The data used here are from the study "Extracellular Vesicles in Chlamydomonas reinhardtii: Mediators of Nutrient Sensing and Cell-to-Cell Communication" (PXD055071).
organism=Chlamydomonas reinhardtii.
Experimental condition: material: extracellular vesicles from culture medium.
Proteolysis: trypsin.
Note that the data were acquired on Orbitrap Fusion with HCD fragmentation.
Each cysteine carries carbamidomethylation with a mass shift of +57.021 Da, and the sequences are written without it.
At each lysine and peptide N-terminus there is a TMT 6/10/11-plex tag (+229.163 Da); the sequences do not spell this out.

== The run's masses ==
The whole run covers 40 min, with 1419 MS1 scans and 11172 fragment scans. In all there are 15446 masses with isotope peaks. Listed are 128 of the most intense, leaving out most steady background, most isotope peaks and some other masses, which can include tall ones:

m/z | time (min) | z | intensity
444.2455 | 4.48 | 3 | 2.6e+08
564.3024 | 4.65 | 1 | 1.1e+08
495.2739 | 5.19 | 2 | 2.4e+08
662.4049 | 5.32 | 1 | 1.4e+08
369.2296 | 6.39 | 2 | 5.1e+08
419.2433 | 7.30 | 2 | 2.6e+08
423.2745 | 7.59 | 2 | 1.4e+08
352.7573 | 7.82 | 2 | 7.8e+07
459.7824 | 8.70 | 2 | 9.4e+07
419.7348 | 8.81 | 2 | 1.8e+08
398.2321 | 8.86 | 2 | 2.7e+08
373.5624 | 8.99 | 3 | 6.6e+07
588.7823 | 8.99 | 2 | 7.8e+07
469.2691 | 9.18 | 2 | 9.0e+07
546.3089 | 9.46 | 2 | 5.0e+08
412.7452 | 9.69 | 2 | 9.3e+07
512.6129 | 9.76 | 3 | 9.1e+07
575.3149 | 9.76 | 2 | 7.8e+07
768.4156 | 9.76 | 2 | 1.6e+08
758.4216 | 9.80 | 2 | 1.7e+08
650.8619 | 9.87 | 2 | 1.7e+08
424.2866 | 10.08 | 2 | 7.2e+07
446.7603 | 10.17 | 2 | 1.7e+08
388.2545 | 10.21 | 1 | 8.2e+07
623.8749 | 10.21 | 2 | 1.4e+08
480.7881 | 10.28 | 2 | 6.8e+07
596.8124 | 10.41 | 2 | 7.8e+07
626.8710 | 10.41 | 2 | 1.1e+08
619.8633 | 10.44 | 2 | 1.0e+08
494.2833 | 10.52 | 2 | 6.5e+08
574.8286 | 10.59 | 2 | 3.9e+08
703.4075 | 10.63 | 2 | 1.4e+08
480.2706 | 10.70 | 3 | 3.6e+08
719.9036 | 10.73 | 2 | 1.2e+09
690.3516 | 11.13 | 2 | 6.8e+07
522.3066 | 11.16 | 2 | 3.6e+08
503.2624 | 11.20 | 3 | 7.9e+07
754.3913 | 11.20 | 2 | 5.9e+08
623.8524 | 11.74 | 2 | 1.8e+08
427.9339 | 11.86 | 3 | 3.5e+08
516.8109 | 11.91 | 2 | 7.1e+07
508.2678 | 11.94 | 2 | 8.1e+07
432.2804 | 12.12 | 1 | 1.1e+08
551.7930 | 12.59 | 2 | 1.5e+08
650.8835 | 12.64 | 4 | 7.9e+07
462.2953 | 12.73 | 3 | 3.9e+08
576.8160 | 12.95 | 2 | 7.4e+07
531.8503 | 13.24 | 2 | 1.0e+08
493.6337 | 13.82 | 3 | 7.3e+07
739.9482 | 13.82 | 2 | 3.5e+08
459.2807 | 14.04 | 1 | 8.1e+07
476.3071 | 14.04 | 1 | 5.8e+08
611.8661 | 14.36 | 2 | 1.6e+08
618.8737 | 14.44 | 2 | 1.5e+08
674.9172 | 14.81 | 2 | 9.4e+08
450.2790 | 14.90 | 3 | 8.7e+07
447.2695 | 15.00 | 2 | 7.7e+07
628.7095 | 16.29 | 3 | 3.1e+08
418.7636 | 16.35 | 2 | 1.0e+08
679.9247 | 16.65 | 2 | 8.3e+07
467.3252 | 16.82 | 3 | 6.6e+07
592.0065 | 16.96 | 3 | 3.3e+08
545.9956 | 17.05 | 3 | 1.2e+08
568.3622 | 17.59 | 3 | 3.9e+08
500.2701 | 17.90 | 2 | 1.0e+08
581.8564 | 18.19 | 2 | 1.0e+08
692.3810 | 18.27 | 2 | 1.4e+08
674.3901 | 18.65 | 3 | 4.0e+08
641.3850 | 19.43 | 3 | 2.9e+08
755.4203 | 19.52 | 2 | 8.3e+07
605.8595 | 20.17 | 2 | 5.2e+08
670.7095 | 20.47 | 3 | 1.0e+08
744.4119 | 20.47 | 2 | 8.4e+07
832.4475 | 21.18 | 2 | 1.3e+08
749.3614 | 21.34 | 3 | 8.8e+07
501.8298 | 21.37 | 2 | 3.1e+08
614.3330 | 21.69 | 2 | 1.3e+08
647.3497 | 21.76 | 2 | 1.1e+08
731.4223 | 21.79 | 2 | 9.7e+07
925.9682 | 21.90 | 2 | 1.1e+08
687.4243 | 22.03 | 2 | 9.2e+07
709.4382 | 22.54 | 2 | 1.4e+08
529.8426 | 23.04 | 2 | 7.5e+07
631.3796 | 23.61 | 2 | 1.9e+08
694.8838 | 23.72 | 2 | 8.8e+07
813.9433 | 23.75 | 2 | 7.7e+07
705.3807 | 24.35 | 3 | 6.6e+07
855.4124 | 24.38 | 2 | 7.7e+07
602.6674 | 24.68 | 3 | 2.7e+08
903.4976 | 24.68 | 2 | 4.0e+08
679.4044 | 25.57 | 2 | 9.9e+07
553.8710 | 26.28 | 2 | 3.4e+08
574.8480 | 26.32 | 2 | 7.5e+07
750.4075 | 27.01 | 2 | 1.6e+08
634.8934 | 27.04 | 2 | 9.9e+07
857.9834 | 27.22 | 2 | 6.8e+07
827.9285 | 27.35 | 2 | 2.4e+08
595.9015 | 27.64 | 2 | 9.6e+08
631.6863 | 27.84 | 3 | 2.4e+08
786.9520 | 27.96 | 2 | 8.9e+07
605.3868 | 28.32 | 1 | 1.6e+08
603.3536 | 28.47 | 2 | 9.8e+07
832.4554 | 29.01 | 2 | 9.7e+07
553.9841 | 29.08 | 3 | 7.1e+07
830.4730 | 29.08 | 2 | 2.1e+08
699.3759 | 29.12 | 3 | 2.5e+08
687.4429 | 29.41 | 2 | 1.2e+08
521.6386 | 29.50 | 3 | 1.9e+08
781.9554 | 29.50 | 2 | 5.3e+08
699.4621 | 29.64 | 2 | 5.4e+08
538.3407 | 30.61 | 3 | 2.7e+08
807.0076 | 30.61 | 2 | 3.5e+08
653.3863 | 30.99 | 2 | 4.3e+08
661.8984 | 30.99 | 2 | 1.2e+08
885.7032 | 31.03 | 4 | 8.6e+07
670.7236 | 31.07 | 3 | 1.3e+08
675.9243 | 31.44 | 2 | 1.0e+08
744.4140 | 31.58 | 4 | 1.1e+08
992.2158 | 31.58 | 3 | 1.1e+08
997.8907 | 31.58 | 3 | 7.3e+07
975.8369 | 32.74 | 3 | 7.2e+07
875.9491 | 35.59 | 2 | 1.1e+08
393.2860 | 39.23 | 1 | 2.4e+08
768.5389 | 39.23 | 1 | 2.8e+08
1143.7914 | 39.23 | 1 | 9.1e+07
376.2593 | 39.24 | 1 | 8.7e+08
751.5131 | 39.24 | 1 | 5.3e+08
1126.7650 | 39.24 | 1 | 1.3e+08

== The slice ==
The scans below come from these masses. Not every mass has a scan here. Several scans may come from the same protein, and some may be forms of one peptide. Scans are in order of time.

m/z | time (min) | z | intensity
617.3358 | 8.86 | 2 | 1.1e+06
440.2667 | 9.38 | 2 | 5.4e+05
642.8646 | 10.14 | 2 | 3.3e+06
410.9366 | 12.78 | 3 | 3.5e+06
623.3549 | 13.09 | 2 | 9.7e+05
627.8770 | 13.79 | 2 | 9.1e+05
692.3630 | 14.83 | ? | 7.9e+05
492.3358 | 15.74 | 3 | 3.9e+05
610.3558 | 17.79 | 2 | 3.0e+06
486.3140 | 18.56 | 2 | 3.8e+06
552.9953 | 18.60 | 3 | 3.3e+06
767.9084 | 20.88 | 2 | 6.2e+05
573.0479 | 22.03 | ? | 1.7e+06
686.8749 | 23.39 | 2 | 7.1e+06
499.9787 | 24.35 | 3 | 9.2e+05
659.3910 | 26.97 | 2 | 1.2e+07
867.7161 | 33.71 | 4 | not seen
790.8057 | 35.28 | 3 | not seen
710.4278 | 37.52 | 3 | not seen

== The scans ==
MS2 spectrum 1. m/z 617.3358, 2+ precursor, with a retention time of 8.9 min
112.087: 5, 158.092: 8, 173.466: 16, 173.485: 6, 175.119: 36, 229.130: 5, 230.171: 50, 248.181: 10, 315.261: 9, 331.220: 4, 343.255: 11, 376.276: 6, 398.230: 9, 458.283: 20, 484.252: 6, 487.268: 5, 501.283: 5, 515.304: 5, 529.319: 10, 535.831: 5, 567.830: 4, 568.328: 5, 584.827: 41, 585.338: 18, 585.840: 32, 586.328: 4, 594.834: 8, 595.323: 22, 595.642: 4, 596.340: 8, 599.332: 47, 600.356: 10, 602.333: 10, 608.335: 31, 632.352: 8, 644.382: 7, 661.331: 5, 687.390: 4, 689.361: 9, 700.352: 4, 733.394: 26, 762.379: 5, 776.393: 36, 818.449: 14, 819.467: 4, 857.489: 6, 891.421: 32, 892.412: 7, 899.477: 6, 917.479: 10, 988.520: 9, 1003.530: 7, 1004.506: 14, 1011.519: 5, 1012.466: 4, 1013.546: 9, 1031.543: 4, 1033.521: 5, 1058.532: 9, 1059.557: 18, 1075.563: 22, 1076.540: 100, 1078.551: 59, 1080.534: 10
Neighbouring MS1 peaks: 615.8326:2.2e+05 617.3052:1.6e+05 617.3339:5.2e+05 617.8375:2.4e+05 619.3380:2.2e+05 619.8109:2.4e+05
Ion assignments: 175.119 -> y1 +R; 501.283 -> y5; 602.333 -> y6 +T; 689.361 -> y7 +S; 776.393 -> y8 +S; 891.421 -> y9 +D; 343.255 -> b1 +I; 458.283 -> b2 +D; 632.352 -> b4 +SS; 733.394 -> b5 +T; 917.479 -> b7 +PS; 988.520 -> b8 +A; 1059.557 -> b9 +A; 158.092 -> y1-NH3; 229.130 -> y2-NH3; 484.252 -> y5-NH3; 899.477 -> b7-H2O; 315.261 -> a1; 608.335 -> precursor-H2O^2; 112.087 -> immonium R-NH3; 230.171 -> cleaved tag
Interpretation: IDSSTPSAAR - 99%

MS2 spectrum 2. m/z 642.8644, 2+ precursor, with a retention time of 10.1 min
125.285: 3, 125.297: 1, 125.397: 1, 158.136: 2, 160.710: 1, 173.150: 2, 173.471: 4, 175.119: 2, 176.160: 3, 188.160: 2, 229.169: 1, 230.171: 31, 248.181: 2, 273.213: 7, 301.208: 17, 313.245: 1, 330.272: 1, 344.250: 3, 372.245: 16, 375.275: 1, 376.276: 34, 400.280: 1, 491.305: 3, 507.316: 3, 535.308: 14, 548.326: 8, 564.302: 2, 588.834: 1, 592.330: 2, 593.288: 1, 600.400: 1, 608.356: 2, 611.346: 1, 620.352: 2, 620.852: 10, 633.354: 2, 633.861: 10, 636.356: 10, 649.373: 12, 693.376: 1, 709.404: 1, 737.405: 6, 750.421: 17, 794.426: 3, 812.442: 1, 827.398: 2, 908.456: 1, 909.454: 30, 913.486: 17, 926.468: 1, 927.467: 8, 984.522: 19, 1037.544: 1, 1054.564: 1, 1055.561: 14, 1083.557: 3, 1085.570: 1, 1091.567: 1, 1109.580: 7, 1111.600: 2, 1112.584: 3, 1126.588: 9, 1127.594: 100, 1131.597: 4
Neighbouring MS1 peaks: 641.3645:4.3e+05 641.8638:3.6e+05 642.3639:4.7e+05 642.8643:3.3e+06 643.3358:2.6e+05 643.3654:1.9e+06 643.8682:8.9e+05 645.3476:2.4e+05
Ion assignments: 376.276 -> y1 +K; 491.305 -> y2 +D; 548.326 -> y3 +G; 649.373 -> y4 +T; 750.421 -> y5 +T; 913.486 -> y6 +Y; 984.522 -> y7 +A; 301.208 -> b1 +A; 372.245 -> b2 +A; 535.308 -> b3 +Y; 636.356 -> b4 +T; 737.405 -> b5 +T; 794.426 -> b6 +G; 909.454 -> b7 +D; 273.213 -> a1; 344.250 -> a2; 507.316 -> a3; 633.861 -> precursor-H2O^2; 230.171 -> cleaved tag
Interpretation: AAYTTGDK - 99%

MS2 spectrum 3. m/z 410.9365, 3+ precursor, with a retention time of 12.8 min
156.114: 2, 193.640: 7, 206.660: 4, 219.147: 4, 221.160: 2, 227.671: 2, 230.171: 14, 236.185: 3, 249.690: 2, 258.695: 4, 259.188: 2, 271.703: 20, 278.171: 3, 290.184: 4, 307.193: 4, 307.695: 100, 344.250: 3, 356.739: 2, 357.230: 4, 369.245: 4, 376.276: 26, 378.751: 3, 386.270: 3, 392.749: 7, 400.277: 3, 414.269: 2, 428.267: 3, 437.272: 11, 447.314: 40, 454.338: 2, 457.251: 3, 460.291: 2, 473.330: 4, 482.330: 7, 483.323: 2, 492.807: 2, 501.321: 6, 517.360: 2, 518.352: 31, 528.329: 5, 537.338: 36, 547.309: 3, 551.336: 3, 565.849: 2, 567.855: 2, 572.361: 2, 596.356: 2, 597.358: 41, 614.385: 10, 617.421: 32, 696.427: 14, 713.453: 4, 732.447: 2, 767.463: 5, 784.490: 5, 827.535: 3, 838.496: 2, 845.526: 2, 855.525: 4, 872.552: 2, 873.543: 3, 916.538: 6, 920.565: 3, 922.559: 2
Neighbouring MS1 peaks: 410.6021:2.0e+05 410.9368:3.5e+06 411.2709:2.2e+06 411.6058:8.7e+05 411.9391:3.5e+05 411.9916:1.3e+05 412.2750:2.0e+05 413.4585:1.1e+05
Ion assignments: 376.276 -> y1 +K; 447.314 -> y2 +A; 518.352 -> y3 +A; 617.421 -> y4 +V; 732.447 -> y5 +D; 845.526 -> y6 +I; 386.270 -> b1 +R; 193.640 -> b1^2; 614.385 -> b3 +ID; 307.695 -> b3^2; 713.453 -> b4 +V; 357.230 -> b4^2; 784.490 -> b5 +A; 392.749 -> b5^2; 855.525 -> b6 +A; 428.267 -> b6^2; 501.321 -> y3-NH3; 482.330 -> b2-NH3; 597.358 -> b3-NH3; 696.427 -> b4-NH3; 767.463 -> b5-NH3; 838.496 -> b6-NH3; 827.535 -> a6; 230.171 -> cleaved tag
Interpretation: RIDVAAK - 99%

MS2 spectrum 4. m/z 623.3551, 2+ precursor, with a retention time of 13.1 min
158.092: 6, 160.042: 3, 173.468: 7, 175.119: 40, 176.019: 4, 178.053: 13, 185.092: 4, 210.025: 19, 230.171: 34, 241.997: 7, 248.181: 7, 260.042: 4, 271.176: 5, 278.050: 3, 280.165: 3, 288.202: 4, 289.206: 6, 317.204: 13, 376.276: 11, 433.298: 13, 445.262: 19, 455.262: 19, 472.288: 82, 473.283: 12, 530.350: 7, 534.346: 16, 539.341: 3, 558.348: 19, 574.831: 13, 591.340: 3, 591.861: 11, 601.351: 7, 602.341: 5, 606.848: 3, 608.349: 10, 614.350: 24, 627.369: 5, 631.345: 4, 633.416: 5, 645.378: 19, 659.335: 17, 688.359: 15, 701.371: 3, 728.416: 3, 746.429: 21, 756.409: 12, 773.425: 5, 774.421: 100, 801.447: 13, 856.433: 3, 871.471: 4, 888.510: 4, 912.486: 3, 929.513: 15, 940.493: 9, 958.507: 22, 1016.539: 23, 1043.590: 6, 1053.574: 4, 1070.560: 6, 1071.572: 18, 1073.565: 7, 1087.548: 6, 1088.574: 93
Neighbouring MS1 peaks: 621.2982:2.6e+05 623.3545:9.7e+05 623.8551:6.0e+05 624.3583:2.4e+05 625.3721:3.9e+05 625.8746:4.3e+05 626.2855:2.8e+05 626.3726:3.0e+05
Ion assignments: 175.119 -> y1 +R; 288.202 -> y2 +L; 472.288 -> y4 +PS; 688.359 -> y6 +SE; 801.447 -> y7 +I; 929.513 -> y8 +Q; 317.204 -> b1 +S; 445.262 -> b2 +Q; 558.348 -> b3 +I; 645.378 -> b4 +S; 774.421 -> b5 +E; 871.471 -> b6 +P; 958.507 -> b7 +S; 158.092 -> y1-NH3; 271.176 -> y2-NH3; 455.262 -> y4-NH3; 912.486 -> y8-NH3; 627.369 -> b4-H2O; 756.409 -> b5-H2O; 940.493 -> b7-H2O; 1053.574 -> b8-H2O; 289.206 -> a1; 530.350 -> a3; 746.429 -> a5; 614.350 -> precursor-H2O^2; 185.092 -> PS internal; 230.171 -> cleaved tag
Interpretation: SQISEPSLR - 99%

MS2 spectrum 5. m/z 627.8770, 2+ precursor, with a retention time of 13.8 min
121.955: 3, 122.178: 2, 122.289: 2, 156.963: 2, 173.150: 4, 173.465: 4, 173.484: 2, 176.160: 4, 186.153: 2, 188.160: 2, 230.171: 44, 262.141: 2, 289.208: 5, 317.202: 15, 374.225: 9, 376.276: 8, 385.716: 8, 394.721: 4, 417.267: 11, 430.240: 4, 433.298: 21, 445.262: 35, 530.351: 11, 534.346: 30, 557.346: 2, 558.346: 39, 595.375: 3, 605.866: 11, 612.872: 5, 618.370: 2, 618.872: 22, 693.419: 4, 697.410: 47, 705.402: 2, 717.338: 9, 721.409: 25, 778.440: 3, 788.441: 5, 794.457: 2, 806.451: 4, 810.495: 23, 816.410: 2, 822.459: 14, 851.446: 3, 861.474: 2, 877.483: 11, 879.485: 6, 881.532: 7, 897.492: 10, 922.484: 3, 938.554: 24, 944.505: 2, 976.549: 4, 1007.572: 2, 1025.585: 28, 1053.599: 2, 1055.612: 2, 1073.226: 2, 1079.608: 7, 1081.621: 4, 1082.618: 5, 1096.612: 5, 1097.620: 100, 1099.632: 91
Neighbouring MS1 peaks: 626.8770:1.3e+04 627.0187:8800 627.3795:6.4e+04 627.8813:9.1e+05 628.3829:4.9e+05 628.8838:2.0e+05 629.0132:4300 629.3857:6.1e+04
Ion assignments: 376.276 -> y1 +K; 433.298 -> y2 +G; 534.346 -> y3 +T; 697.410 -> y4 +Y; 810.495 -> y5 +I; 881.532 -> y6 +A; 938.554 -> y7 +G; 317.202 -> b1 +S; 374.225 -> b2 +G; 445.262 -> b3 +A; 558.346 -> b4 +I; 721.409 -> b5 +Y; 822.459 -> b6 +T; 879.485 -> b7 +G; 861.474 -> b7-H2O; 289.208 -> a1; 417.267 -> a3; 530.351 -> a4; 693.419 -> a5; 618.872 -> precursor-H2O^2; 230.171 -> cleaved tag
Interpretation: SGAIYTGK - 99%

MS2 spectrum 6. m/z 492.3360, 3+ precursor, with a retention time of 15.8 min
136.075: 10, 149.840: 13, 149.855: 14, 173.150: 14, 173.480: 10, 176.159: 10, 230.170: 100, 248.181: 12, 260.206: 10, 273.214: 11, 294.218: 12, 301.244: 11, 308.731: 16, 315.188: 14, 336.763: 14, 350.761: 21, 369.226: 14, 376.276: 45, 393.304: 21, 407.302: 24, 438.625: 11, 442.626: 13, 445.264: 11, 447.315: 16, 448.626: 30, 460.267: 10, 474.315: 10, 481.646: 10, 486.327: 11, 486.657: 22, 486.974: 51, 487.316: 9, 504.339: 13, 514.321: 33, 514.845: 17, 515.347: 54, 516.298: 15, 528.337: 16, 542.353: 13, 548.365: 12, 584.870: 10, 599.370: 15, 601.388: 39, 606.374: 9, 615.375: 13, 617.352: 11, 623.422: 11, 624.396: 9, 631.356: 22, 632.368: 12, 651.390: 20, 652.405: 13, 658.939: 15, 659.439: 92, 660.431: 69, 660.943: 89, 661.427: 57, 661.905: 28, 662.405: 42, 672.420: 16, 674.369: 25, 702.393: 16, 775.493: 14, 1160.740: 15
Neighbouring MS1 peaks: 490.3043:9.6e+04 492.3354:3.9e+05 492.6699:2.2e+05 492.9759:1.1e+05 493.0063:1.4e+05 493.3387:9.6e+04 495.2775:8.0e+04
Ion assignments: 376.276 -> y1 +K; 447.315 -> y2 +A; 548.365 -> y3 +T; 662.405 -> y4 +N; 775.493 -> y5 +I; 294.218 -> b1^2 +K; 350.761 -> b2^2 +L; 407.302 -> b3^2 +I; 514.845 -> b5^2 +NT; 486.327 -> precursor-H2O^3; 486.657 -> precursor-NH3^3; 230.170 -> cleaved tag
Interpretation: KLINTAK - 85%; or IKLSAQK - 15%
The evidence is split between these peptides.

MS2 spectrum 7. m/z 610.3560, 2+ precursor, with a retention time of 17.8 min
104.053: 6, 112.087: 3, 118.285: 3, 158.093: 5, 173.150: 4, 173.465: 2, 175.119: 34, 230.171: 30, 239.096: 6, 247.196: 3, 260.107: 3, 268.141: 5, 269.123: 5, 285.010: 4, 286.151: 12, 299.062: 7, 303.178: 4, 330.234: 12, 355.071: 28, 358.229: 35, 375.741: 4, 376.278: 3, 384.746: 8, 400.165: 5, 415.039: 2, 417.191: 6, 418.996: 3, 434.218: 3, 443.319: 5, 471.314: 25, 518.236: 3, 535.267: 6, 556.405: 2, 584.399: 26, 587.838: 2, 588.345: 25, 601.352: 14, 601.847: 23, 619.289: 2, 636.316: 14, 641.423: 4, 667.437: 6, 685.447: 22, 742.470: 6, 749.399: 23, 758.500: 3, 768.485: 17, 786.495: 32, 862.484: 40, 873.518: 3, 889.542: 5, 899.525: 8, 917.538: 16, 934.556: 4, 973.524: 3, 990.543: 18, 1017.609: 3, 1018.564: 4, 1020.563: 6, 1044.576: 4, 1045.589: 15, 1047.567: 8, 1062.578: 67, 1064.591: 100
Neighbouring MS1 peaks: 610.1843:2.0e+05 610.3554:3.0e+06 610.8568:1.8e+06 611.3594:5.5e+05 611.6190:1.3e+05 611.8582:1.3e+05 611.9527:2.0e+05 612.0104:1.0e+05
Ion assignments: 175.119 -> y1 +R; 303.178 -> y2 +Q; 434.218 -> y3 +M; 535.267 -> y4 +T; 268.141 -> y4^2; 636.316 -> y5 +T; 749.399 -> y6 +L; 862.484 -> y7 +L; 358.229 -> b1 +Q; 471.314 -> b2 +L; 584.399 -> b3 +L; 685.447 -> b4 +T; 786.495 -> b5 +T; 917.538 -> b6 +M; 1045.589 -> b7 +Q; 158.093 -> y1-NH3; 286.151 -> y2-NH3; 417.191 -> y3-NH3; 518.236 -> y4-NH3; 619.289 -> y5-NH3; 667.437 -> b4-H2O; 768.485 -> b5-H2O; 899.525 -> b6-H2O; 330.234 -> a1; 443.319 -> a2; 556.405 -> a3; 758.500 -> a5; 889.542 -> a6; 601.352 -> precursor-H2O^2; 601.847 -> precursor-NH3^2; 260.107 -> MQ internal; 104.053 -> immonium M; 112.087 -> immonium R-NH3; 230.171 -> cleaved tag
Interpretation: QLLTTMQR - 99%

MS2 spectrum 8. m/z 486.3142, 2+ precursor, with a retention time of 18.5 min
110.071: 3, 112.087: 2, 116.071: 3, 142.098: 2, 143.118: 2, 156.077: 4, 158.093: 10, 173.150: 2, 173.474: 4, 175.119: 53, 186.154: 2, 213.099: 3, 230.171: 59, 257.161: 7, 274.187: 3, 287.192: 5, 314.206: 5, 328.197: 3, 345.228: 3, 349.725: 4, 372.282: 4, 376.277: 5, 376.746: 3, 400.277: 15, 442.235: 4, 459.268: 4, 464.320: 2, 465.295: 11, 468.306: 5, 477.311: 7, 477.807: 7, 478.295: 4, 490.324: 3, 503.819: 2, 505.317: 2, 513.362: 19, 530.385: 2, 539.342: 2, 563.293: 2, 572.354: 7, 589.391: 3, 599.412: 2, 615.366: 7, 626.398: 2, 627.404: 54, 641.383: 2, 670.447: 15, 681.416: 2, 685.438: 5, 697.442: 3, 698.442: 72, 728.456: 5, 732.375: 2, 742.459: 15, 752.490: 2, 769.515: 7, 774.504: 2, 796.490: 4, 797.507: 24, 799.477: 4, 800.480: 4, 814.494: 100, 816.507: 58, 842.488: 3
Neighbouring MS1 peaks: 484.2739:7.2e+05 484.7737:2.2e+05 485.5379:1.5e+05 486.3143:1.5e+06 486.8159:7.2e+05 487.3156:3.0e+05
Ion assignments: 175.119 -> y1 +R; 274.187 -> y2 +V; 345.228 -> y3 +A; 459.268 -> y4 +N; 572.354 -> y5 +L; 685.438 -> y6 +L; 287.192 -> b1 +G; 400.277 -> b2 +L; 513.362 -> b3 +L; 627.404 -> b4 +N; 698.442 -> b5 +A; 797.507 -> b6 +V; 158.093 -> y1-NH3; 257.161 -> y2-NH3; 328.197 -> y3-NH3; 681.416 -> b5-NH3; 372.282 -> a2; 599.412 -> a4; 670.447 -> a5; 769.515 -> a6; 477.311 -> precursor-H2O^2; 112.087 -> immonium R-NH3; 230.171 -> cleaved tag
Interpretation: GLLNAVR - 95%

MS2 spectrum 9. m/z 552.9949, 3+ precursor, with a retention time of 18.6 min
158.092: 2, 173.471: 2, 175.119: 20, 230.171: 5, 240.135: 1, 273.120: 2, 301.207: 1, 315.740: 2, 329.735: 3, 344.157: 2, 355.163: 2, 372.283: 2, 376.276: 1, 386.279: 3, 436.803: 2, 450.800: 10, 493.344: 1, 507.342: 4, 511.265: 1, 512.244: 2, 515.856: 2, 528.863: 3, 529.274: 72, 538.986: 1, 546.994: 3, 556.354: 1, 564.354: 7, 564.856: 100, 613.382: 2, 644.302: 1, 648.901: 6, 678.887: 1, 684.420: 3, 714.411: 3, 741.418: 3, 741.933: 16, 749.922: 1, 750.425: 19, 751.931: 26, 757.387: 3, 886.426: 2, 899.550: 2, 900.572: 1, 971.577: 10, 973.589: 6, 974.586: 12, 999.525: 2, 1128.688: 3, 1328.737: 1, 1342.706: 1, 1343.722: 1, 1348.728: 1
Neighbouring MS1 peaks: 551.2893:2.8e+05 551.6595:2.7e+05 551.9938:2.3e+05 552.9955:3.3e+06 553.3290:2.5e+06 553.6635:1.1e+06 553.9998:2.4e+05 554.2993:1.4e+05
Ion assignments: 175.119 -> y1 +R; 529.274 -> y5; 644.302 -> y6 +D; 757.387 -> y7 +L; 886.426 -> y8 +E; 678.887 -> y10^2 +KL; 301.207 -> b1 +A; 329.735 -> b2^2 +K; 386.279 -> b3^2 +L; 450.800 -> b4^2 +E; 507.342 -> b5^2 +L; 564.856 -> b6^2 +D; 613.382 -> b7^2 +P; 648.901 -> b8^2 +A; 684.420 -> b9^2 +A; 741.933 -> b10^2 +D; 158.092 -> y1-NH3; 273.120 -> y2-NH3; 344.157 -> y3-NH3; 511.265 -> y5-H2O; 512.244 -> y5-NH3; 546.994 -> precursor-H2O^3; 240.135 -> PAA internal; 355.163 -> DPAA internal; 230.171 -> cleaved tag
Interpretation: AKLELDPAADR - 99%

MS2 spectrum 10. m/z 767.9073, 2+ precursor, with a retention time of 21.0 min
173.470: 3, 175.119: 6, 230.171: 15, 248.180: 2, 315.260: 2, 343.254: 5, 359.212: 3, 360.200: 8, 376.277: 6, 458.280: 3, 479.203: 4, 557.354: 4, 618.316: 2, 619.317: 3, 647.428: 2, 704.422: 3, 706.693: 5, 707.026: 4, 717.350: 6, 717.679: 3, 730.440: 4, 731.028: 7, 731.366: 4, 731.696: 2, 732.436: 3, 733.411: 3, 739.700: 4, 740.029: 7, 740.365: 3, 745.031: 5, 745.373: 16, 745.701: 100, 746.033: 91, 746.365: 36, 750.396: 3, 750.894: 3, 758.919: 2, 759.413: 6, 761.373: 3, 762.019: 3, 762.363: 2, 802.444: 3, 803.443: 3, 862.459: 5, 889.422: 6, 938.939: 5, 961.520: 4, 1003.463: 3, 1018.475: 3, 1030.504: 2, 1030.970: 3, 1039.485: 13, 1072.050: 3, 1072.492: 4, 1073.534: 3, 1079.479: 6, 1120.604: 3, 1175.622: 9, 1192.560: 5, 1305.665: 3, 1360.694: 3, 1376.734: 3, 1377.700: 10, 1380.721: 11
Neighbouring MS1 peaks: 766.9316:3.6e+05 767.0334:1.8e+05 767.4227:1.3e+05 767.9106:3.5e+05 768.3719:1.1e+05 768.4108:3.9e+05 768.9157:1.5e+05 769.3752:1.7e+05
Ion assignments: 175.119 -> y1 +R; 360.200 -> y3 +AN; 1079.479 -> y10; 1192.560 -> y11 +L; 343.254 -> b1 +L; 733.411 -> b5; 862.459 -> b6 +E; 961.520 -> b7 +V; 1175.622 -> b9 +VD; 1360.694 -> b11 +AN; 315.260 -> a1; 230.171 -> cleaved tag
Interpretation: LLGM[Dioxidation]GEVVDANR - 40%

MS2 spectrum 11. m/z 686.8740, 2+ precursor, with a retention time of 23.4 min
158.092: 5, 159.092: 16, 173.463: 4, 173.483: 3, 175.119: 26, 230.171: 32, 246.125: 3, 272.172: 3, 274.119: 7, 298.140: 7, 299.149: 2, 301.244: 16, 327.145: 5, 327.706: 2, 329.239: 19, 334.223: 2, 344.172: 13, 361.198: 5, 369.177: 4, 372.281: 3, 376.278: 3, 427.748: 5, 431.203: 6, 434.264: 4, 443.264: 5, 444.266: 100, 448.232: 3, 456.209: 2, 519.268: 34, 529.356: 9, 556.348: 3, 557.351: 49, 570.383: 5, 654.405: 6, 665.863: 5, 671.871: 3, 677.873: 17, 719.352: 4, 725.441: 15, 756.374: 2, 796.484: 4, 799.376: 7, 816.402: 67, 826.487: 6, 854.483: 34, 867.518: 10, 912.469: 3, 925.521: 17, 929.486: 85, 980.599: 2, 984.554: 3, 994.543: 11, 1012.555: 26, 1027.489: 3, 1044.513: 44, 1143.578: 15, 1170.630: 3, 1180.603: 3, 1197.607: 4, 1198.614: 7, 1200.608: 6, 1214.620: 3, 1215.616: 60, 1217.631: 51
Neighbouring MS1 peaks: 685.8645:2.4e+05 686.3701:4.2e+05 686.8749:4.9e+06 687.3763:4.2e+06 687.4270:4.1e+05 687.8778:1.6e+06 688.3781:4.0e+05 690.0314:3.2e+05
Ion assignments: 175.119 -> y1 +R; 361.198 -> y2 +W; 448.232 -> y3 +S; 519.268 -> y4 +A; 719.352 -> y6 +AE; 816.402 -> y7 +P; 929.486 -> y8 +I; 1044.513 -> y9 +D; 329.239 -> b1 +V; 444.266 -> b2 +D; 557.351 -> b3 +I; 654.405 -> b4 +P; 725.441 -> b5 +A; 854.483 -> b6 +E; 925.521 -> b7 +A; 1012.555 -> b8 +S; 158.092 -> y1-NH3; 344.172 -> y2-NH3; 431.203 -> y3-NH3; 799.376 -> y7-NH3; 1027.489 -> y9-NH3; 994.543 -> b8-H2O; 301.244 -> a1; 529.356 -> a3; 826.487 -> a6; 984.554 -> a8; 677.873 -> precursor-H2O^2; 246.125 -> SW-CO internal; 274.119 -> SW internal; 298.140 -> PAE internal; 369.177 -> PAEA internal; 456.209 -> PAEAS internal; 159.092 -> immonium W; 230.171 -> cleaved tag
Interpretation: VDIPAEASWR - 99%

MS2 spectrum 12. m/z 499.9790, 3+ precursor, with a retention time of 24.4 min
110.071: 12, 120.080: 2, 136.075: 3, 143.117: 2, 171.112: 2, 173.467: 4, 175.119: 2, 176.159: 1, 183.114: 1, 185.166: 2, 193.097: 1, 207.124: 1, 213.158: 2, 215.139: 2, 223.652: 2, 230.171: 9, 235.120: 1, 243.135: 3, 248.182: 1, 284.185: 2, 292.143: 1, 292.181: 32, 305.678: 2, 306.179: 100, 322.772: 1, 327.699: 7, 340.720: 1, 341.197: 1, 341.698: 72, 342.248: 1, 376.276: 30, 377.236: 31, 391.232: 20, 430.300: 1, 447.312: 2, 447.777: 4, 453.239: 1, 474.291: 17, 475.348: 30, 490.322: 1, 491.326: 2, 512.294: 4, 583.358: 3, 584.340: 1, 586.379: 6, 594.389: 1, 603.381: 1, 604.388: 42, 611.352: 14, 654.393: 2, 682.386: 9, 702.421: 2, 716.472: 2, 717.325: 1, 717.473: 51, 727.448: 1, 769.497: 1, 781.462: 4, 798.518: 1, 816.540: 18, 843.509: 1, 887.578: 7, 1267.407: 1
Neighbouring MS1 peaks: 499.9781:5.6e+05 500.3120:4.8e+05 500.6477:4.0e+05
Ion assignments: 376.276 -> y1 +K; 475.348 -> y2 +V; 604.388 -> y3 +E; 717.473 -> y4 +L; 816.540 -> y5 +V; 887.578 -> y6 +A; 377.236 -> b1 +F; 474.291 -> b2 +P; 611.352 -> b3 +H; 306.179 -> b3^2; 682.386 -> b4 +A; 341.698 -> b4^2; 781.462 -> b5 +V; 391.232 -> b5^2; 447.777 -> b6^2 +L; 512.294 -> b7^2 +E; 586.379 -> y3-H2O; 583.358 -> a3; 654.393 -> a4; 143.117 -> AV-CO internal; 171.112 -> AV internal; 185.166 -> VL-CO internal; 207.124 -> PH-CO internal; 213.158 -> VL internal; 215.139 -> LE-CO internal; 235.120 -> PH internal; 243.135 -> LE internal; 110.071 -> immonium H; 120.080 -> immonium F; 230.171 -> cleaved tag
Interpretation: FPHAVLEVK - 99%

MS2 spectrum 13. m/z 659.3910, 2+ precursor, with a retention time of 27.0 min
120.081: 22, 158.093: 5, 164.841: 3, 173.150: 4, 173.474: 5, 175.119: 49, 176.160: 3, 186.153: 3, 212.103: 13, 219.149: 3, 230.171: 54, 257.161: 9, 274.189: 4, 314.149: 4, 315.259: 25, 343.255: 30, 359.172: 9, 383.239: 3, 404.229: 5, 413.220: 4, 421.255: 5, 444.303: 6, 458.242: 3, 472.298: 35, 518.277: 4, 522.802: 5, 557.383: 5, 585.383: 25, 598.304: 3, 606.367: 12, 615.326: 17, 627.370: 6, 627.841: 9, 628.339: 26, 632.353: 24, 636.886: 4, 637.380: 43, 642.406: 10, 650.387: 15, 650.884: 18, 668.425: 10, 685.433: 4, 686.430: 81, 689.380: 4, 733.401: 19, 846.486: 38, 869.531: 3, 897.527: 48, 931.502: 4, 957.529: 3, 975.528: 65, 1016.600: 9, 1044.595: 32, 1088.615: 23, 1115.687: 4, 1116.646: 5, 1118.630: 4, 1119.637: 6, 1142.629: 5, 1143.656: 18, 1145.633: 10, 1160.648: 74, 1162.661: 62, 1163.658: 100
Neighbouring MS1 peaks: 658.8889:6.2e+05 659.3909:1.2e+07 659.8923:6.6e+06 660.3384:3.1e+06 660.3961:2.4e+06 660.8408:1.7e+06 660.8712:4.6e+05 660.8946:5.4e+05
Ion assignments: 175.119 -> y1 +R; 274.189 -> y2 +V; 421.255 -> y3 +F; 632.353 -> y5 +PN; 733.401 -> y6 +T; 846.486 -> y7 +L; 975.528 -> y8 +E; 343.255 -> b1 +I; 472.298 -> b2 +E; 585.383 -> b3 +L; 686.430 -> b4 +T; 897.527 -> b6 +PN; 1044.595 -> b7 +F; 1143.656 -> b8 +V; 158.093 -> y1-NH3; 257.161 -> y2-NH3; 404.229 -> y3-NH3; 518.277 -> y4-NH3; 615.326 -> y5-NH3; 668.425 -> b4-H2O; 315.259 -> a1; 444.303 -> a2; 557.383 -> a3; 869.531 -> a6; 1016.600 -> a7; 650.387 -> precursor-H2O^2; 650.884 -> precursor-NH3^2; 212.103 -> PN internal; 359.172 -> PNF internal; 458.242 -> PNFV internal; 120.081 -> immonium F; 230.171 -> cleaved tag
Interpretation: IELTPNFVR - 99%

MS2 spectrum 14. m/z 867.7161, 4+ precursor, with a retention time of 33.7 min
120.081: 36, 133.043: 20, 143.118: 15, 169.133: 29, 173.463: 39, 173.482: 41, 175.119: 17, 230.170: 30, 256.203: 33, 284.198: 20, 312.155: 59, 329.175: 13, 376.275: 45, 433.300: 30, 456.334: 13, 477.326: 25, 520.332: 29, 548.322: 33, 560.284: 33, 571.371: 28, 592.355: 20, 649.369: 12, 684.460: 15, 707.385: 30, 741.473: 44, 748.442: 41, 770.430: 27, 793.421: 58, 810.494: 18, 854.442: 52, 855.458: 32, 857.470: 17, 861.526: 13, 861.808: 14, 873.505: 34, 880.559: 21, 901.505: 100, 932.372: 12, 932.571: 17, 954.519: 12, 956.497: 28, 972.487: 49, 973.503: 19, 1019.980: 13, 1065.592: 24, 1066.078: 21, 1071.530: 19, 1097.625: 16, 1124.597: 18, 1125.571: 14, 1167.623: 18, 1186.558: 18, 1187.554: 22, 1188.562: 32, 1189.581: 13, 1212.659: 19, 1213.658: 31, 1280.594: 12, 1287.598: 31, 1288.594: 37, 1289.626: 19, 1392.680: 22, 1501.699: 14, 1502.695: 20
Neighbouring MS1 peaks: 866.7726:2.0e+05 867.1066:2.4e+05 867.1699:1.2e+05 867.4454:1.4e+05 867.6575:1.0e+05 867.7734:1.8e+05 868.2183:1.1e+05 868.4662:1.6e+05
Ion assignments: none made
Interpretation: unknown

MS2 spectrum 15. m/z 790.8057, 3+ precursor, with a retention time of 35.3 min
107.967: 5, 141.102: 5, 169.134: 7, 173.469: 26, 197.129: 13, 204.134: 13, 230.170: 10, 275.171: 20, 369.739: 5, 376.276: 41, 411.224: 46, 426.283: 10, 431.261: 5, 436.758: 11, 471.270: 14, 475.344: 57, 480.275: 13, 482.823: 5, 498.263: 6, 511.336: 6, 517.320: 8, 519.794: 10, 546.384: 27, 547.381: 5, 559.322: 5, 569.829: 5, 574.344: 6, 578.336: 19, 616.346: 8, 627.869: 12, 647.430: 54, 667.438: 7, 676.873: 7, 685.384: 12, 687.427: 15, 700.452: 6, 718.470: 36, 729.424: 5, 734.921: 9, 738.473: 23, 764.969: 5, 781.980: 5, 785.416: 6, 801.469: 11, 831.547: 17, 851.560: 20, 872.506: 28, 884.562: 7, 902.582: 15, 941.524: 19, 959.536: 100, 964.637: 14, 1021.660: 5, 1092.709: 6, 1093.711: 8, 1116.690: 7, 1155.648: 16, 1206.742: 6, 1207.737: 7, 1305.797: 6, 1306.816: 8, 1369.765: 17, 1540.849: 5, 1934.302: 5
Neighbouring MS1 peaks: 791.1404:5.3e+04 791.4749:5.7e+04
Ion assignments: 376.276 -> y1 +K; 475.344 -> y2 +V; 546.384 -> y3 +A; 647.430 -> y4 +T; 718.470 -> y5 +A; 831.547 -> y6 +L; 902.582 -> y7 +A; 1116.690 -> y9 +DV; 517.320 -> b3 +STV; 574.344 -> b4 +G; 687.427 -> b5 +L; 801.469 -> b6 +N; 872.506 -> b7 +A; 959.536 -> b8 +S; 1155.648 -> b10 +PV; 1369.765 -> b12 +VD; 700.452 -> y5-H2O; 941.524 -> b8-H2O; 169.134 -> PV-CO internal; 197.129 -> PV internal; 411.224 -> PVVD internal; 230.170 -> cleaved tag
Interpretation: STVGLNASPVVDVALATAVK - 99%

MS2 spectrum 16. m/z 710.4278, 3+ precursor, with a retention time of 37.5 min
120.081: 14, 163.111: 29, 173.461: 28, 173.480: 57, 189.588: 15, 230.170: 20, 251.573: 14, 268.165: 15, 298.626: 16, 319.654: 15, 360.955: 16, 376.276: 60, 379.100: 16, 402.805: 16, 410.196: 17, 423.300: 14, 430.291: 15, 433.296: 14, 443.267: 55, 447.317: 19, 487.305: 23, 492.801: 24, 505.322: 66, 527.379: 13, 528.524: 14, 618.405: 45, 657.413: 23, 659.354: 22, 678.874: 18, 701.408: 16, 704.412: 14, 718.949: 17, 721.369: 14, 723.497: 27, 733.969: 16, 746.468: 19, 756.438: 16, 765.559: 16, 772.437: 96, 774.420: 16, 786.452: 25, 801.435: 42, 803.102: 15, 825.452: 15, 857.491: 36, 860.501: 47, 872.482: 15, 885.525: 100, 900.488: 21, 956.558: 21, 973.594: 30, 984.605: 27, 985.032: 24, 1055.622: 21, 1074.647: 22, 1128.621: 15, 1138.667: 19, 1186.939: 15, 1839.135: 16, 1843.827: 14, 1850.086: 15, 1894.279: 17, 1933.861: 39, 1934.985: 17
Ion assignments: 376.276 -> y1 +K; 505.322 -> y2 +E; 618.405 -> y3 +L; 746.468 -> y4 +Q; 860.501 -> y5 +N; 973.594 -> y6 +L; 487.305 -> y6^2; 1074.647 -> y7 +T; 659.354 -> b4; 772.437 -> b5 +L; 885.525 -> b6 +L; 984.605 -> b7 +V; 1055.622 -> b8 +A; 956.558 -> y6-NH3; 1138.667 -> b9-H2O; 430.291 -> a2; 704.412 -> precursor-H2O^3; 230.170 -> cleaved tag
Interpretation: EVNSLLVATLNQLEK - 99%

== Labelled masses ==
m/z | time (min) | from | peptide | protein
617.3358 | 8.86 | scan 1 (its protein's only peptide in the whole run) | IDSSTPSAAR | SNF2 super family (A0A2K3D5A0) (rests on one peptide)
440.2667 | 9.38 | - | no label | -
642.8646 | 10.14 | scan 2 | AAYTTGDK | Uncharacterized protein (A8HPF4)
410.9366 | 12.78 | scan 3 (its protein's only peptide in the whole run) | RIDVAAK | Coatomer subunit beta' (A8JGS8) (rests on one peptide)
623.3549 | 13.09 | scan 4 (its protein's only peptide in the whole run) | SQISEPSLR | D-lactate dehydrogenase (cytochrome) (A8J2E9) (rests on one peptide)
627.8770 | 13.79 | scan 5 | SGAIYTGK | SRCR domain-containing protein (A0A2K3DBQ4)
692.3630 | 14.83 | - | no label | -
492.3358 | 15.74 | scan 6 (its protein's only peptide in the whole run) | KLINTAK | PUM-HD domain-containing protein (A0A2K3D4N6) (rests on one peptide)
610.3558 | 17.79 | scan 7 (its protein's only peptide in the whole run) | QLLTTMQR | Uncharacterized protein (A0A2K3DR00) (rests on one peptide)
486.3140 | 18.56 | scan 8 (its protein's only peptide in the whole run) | GLLNAVR | Elongation factor Tu, chloroplastic (A8JCA8) (rests on one peptide)
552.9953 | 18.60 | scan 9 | AKLELDPAADR | Vta1/callose synthase N-terminal domain-containing protein (A0A2K3DVA8)
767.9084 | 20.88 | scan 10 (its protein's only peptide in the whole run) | LLGM[Dioxidation]GEVVDANR (only a guess) | Transmembrane 9 superfamily member (A8HQ21), if the peptide is right (rests on one peptide)
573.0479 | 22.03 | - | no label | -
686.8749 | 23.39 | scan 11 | VDIPAEASWR | SRCR domain-containing protein (A0A2K3DBQ4)
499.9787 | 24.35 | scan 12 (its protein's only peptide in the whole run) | FPHAVLEVK | SPX domain-containing protein (A0A2K3DF66) (rests on one peptide)
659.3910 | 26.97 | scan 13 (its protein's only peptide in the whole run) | IELTPNFVR | Phosphatase PP2A regulatory subunit A/Splicing factor 3B subunit 1-like HEAT repeat domain-containing protein (A0A2K3D8G0) (rests on one peptide)
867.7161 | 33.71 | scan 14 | no label | -
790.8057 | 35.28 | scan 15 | STVGLNASPVVDVALATAVK | Uncharacterized protein (A8HPF4)
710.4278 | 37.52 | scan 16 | EVNSLLVATLNQLEK | Vta1/callose synthase N-terminal domain-containing protein (A0A2K3DVA8)

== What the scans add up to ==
- Scans 2 and 15: 2 peptides of Uncharacterized protein (CHLRE_01g013700v5, A8HPF4). These scans cover residues 62-69 and 126-145 of its 280 residues.
- Scans 5 and 11: 2 peptides of SRCR domain-containing protein (CHLRE_10g458850v5, A0A2K3DBQ4). These scans cover residues 206-223 of its 441 residues.
- Scans 9 and 16: 2 peptides of Vta1/callose synthase N-terminal domain-containing protein (CHLRE_03g145227v5, A0A2K3DVA8). These scans cover residues 52-66 and 69-79 of its 607 residues.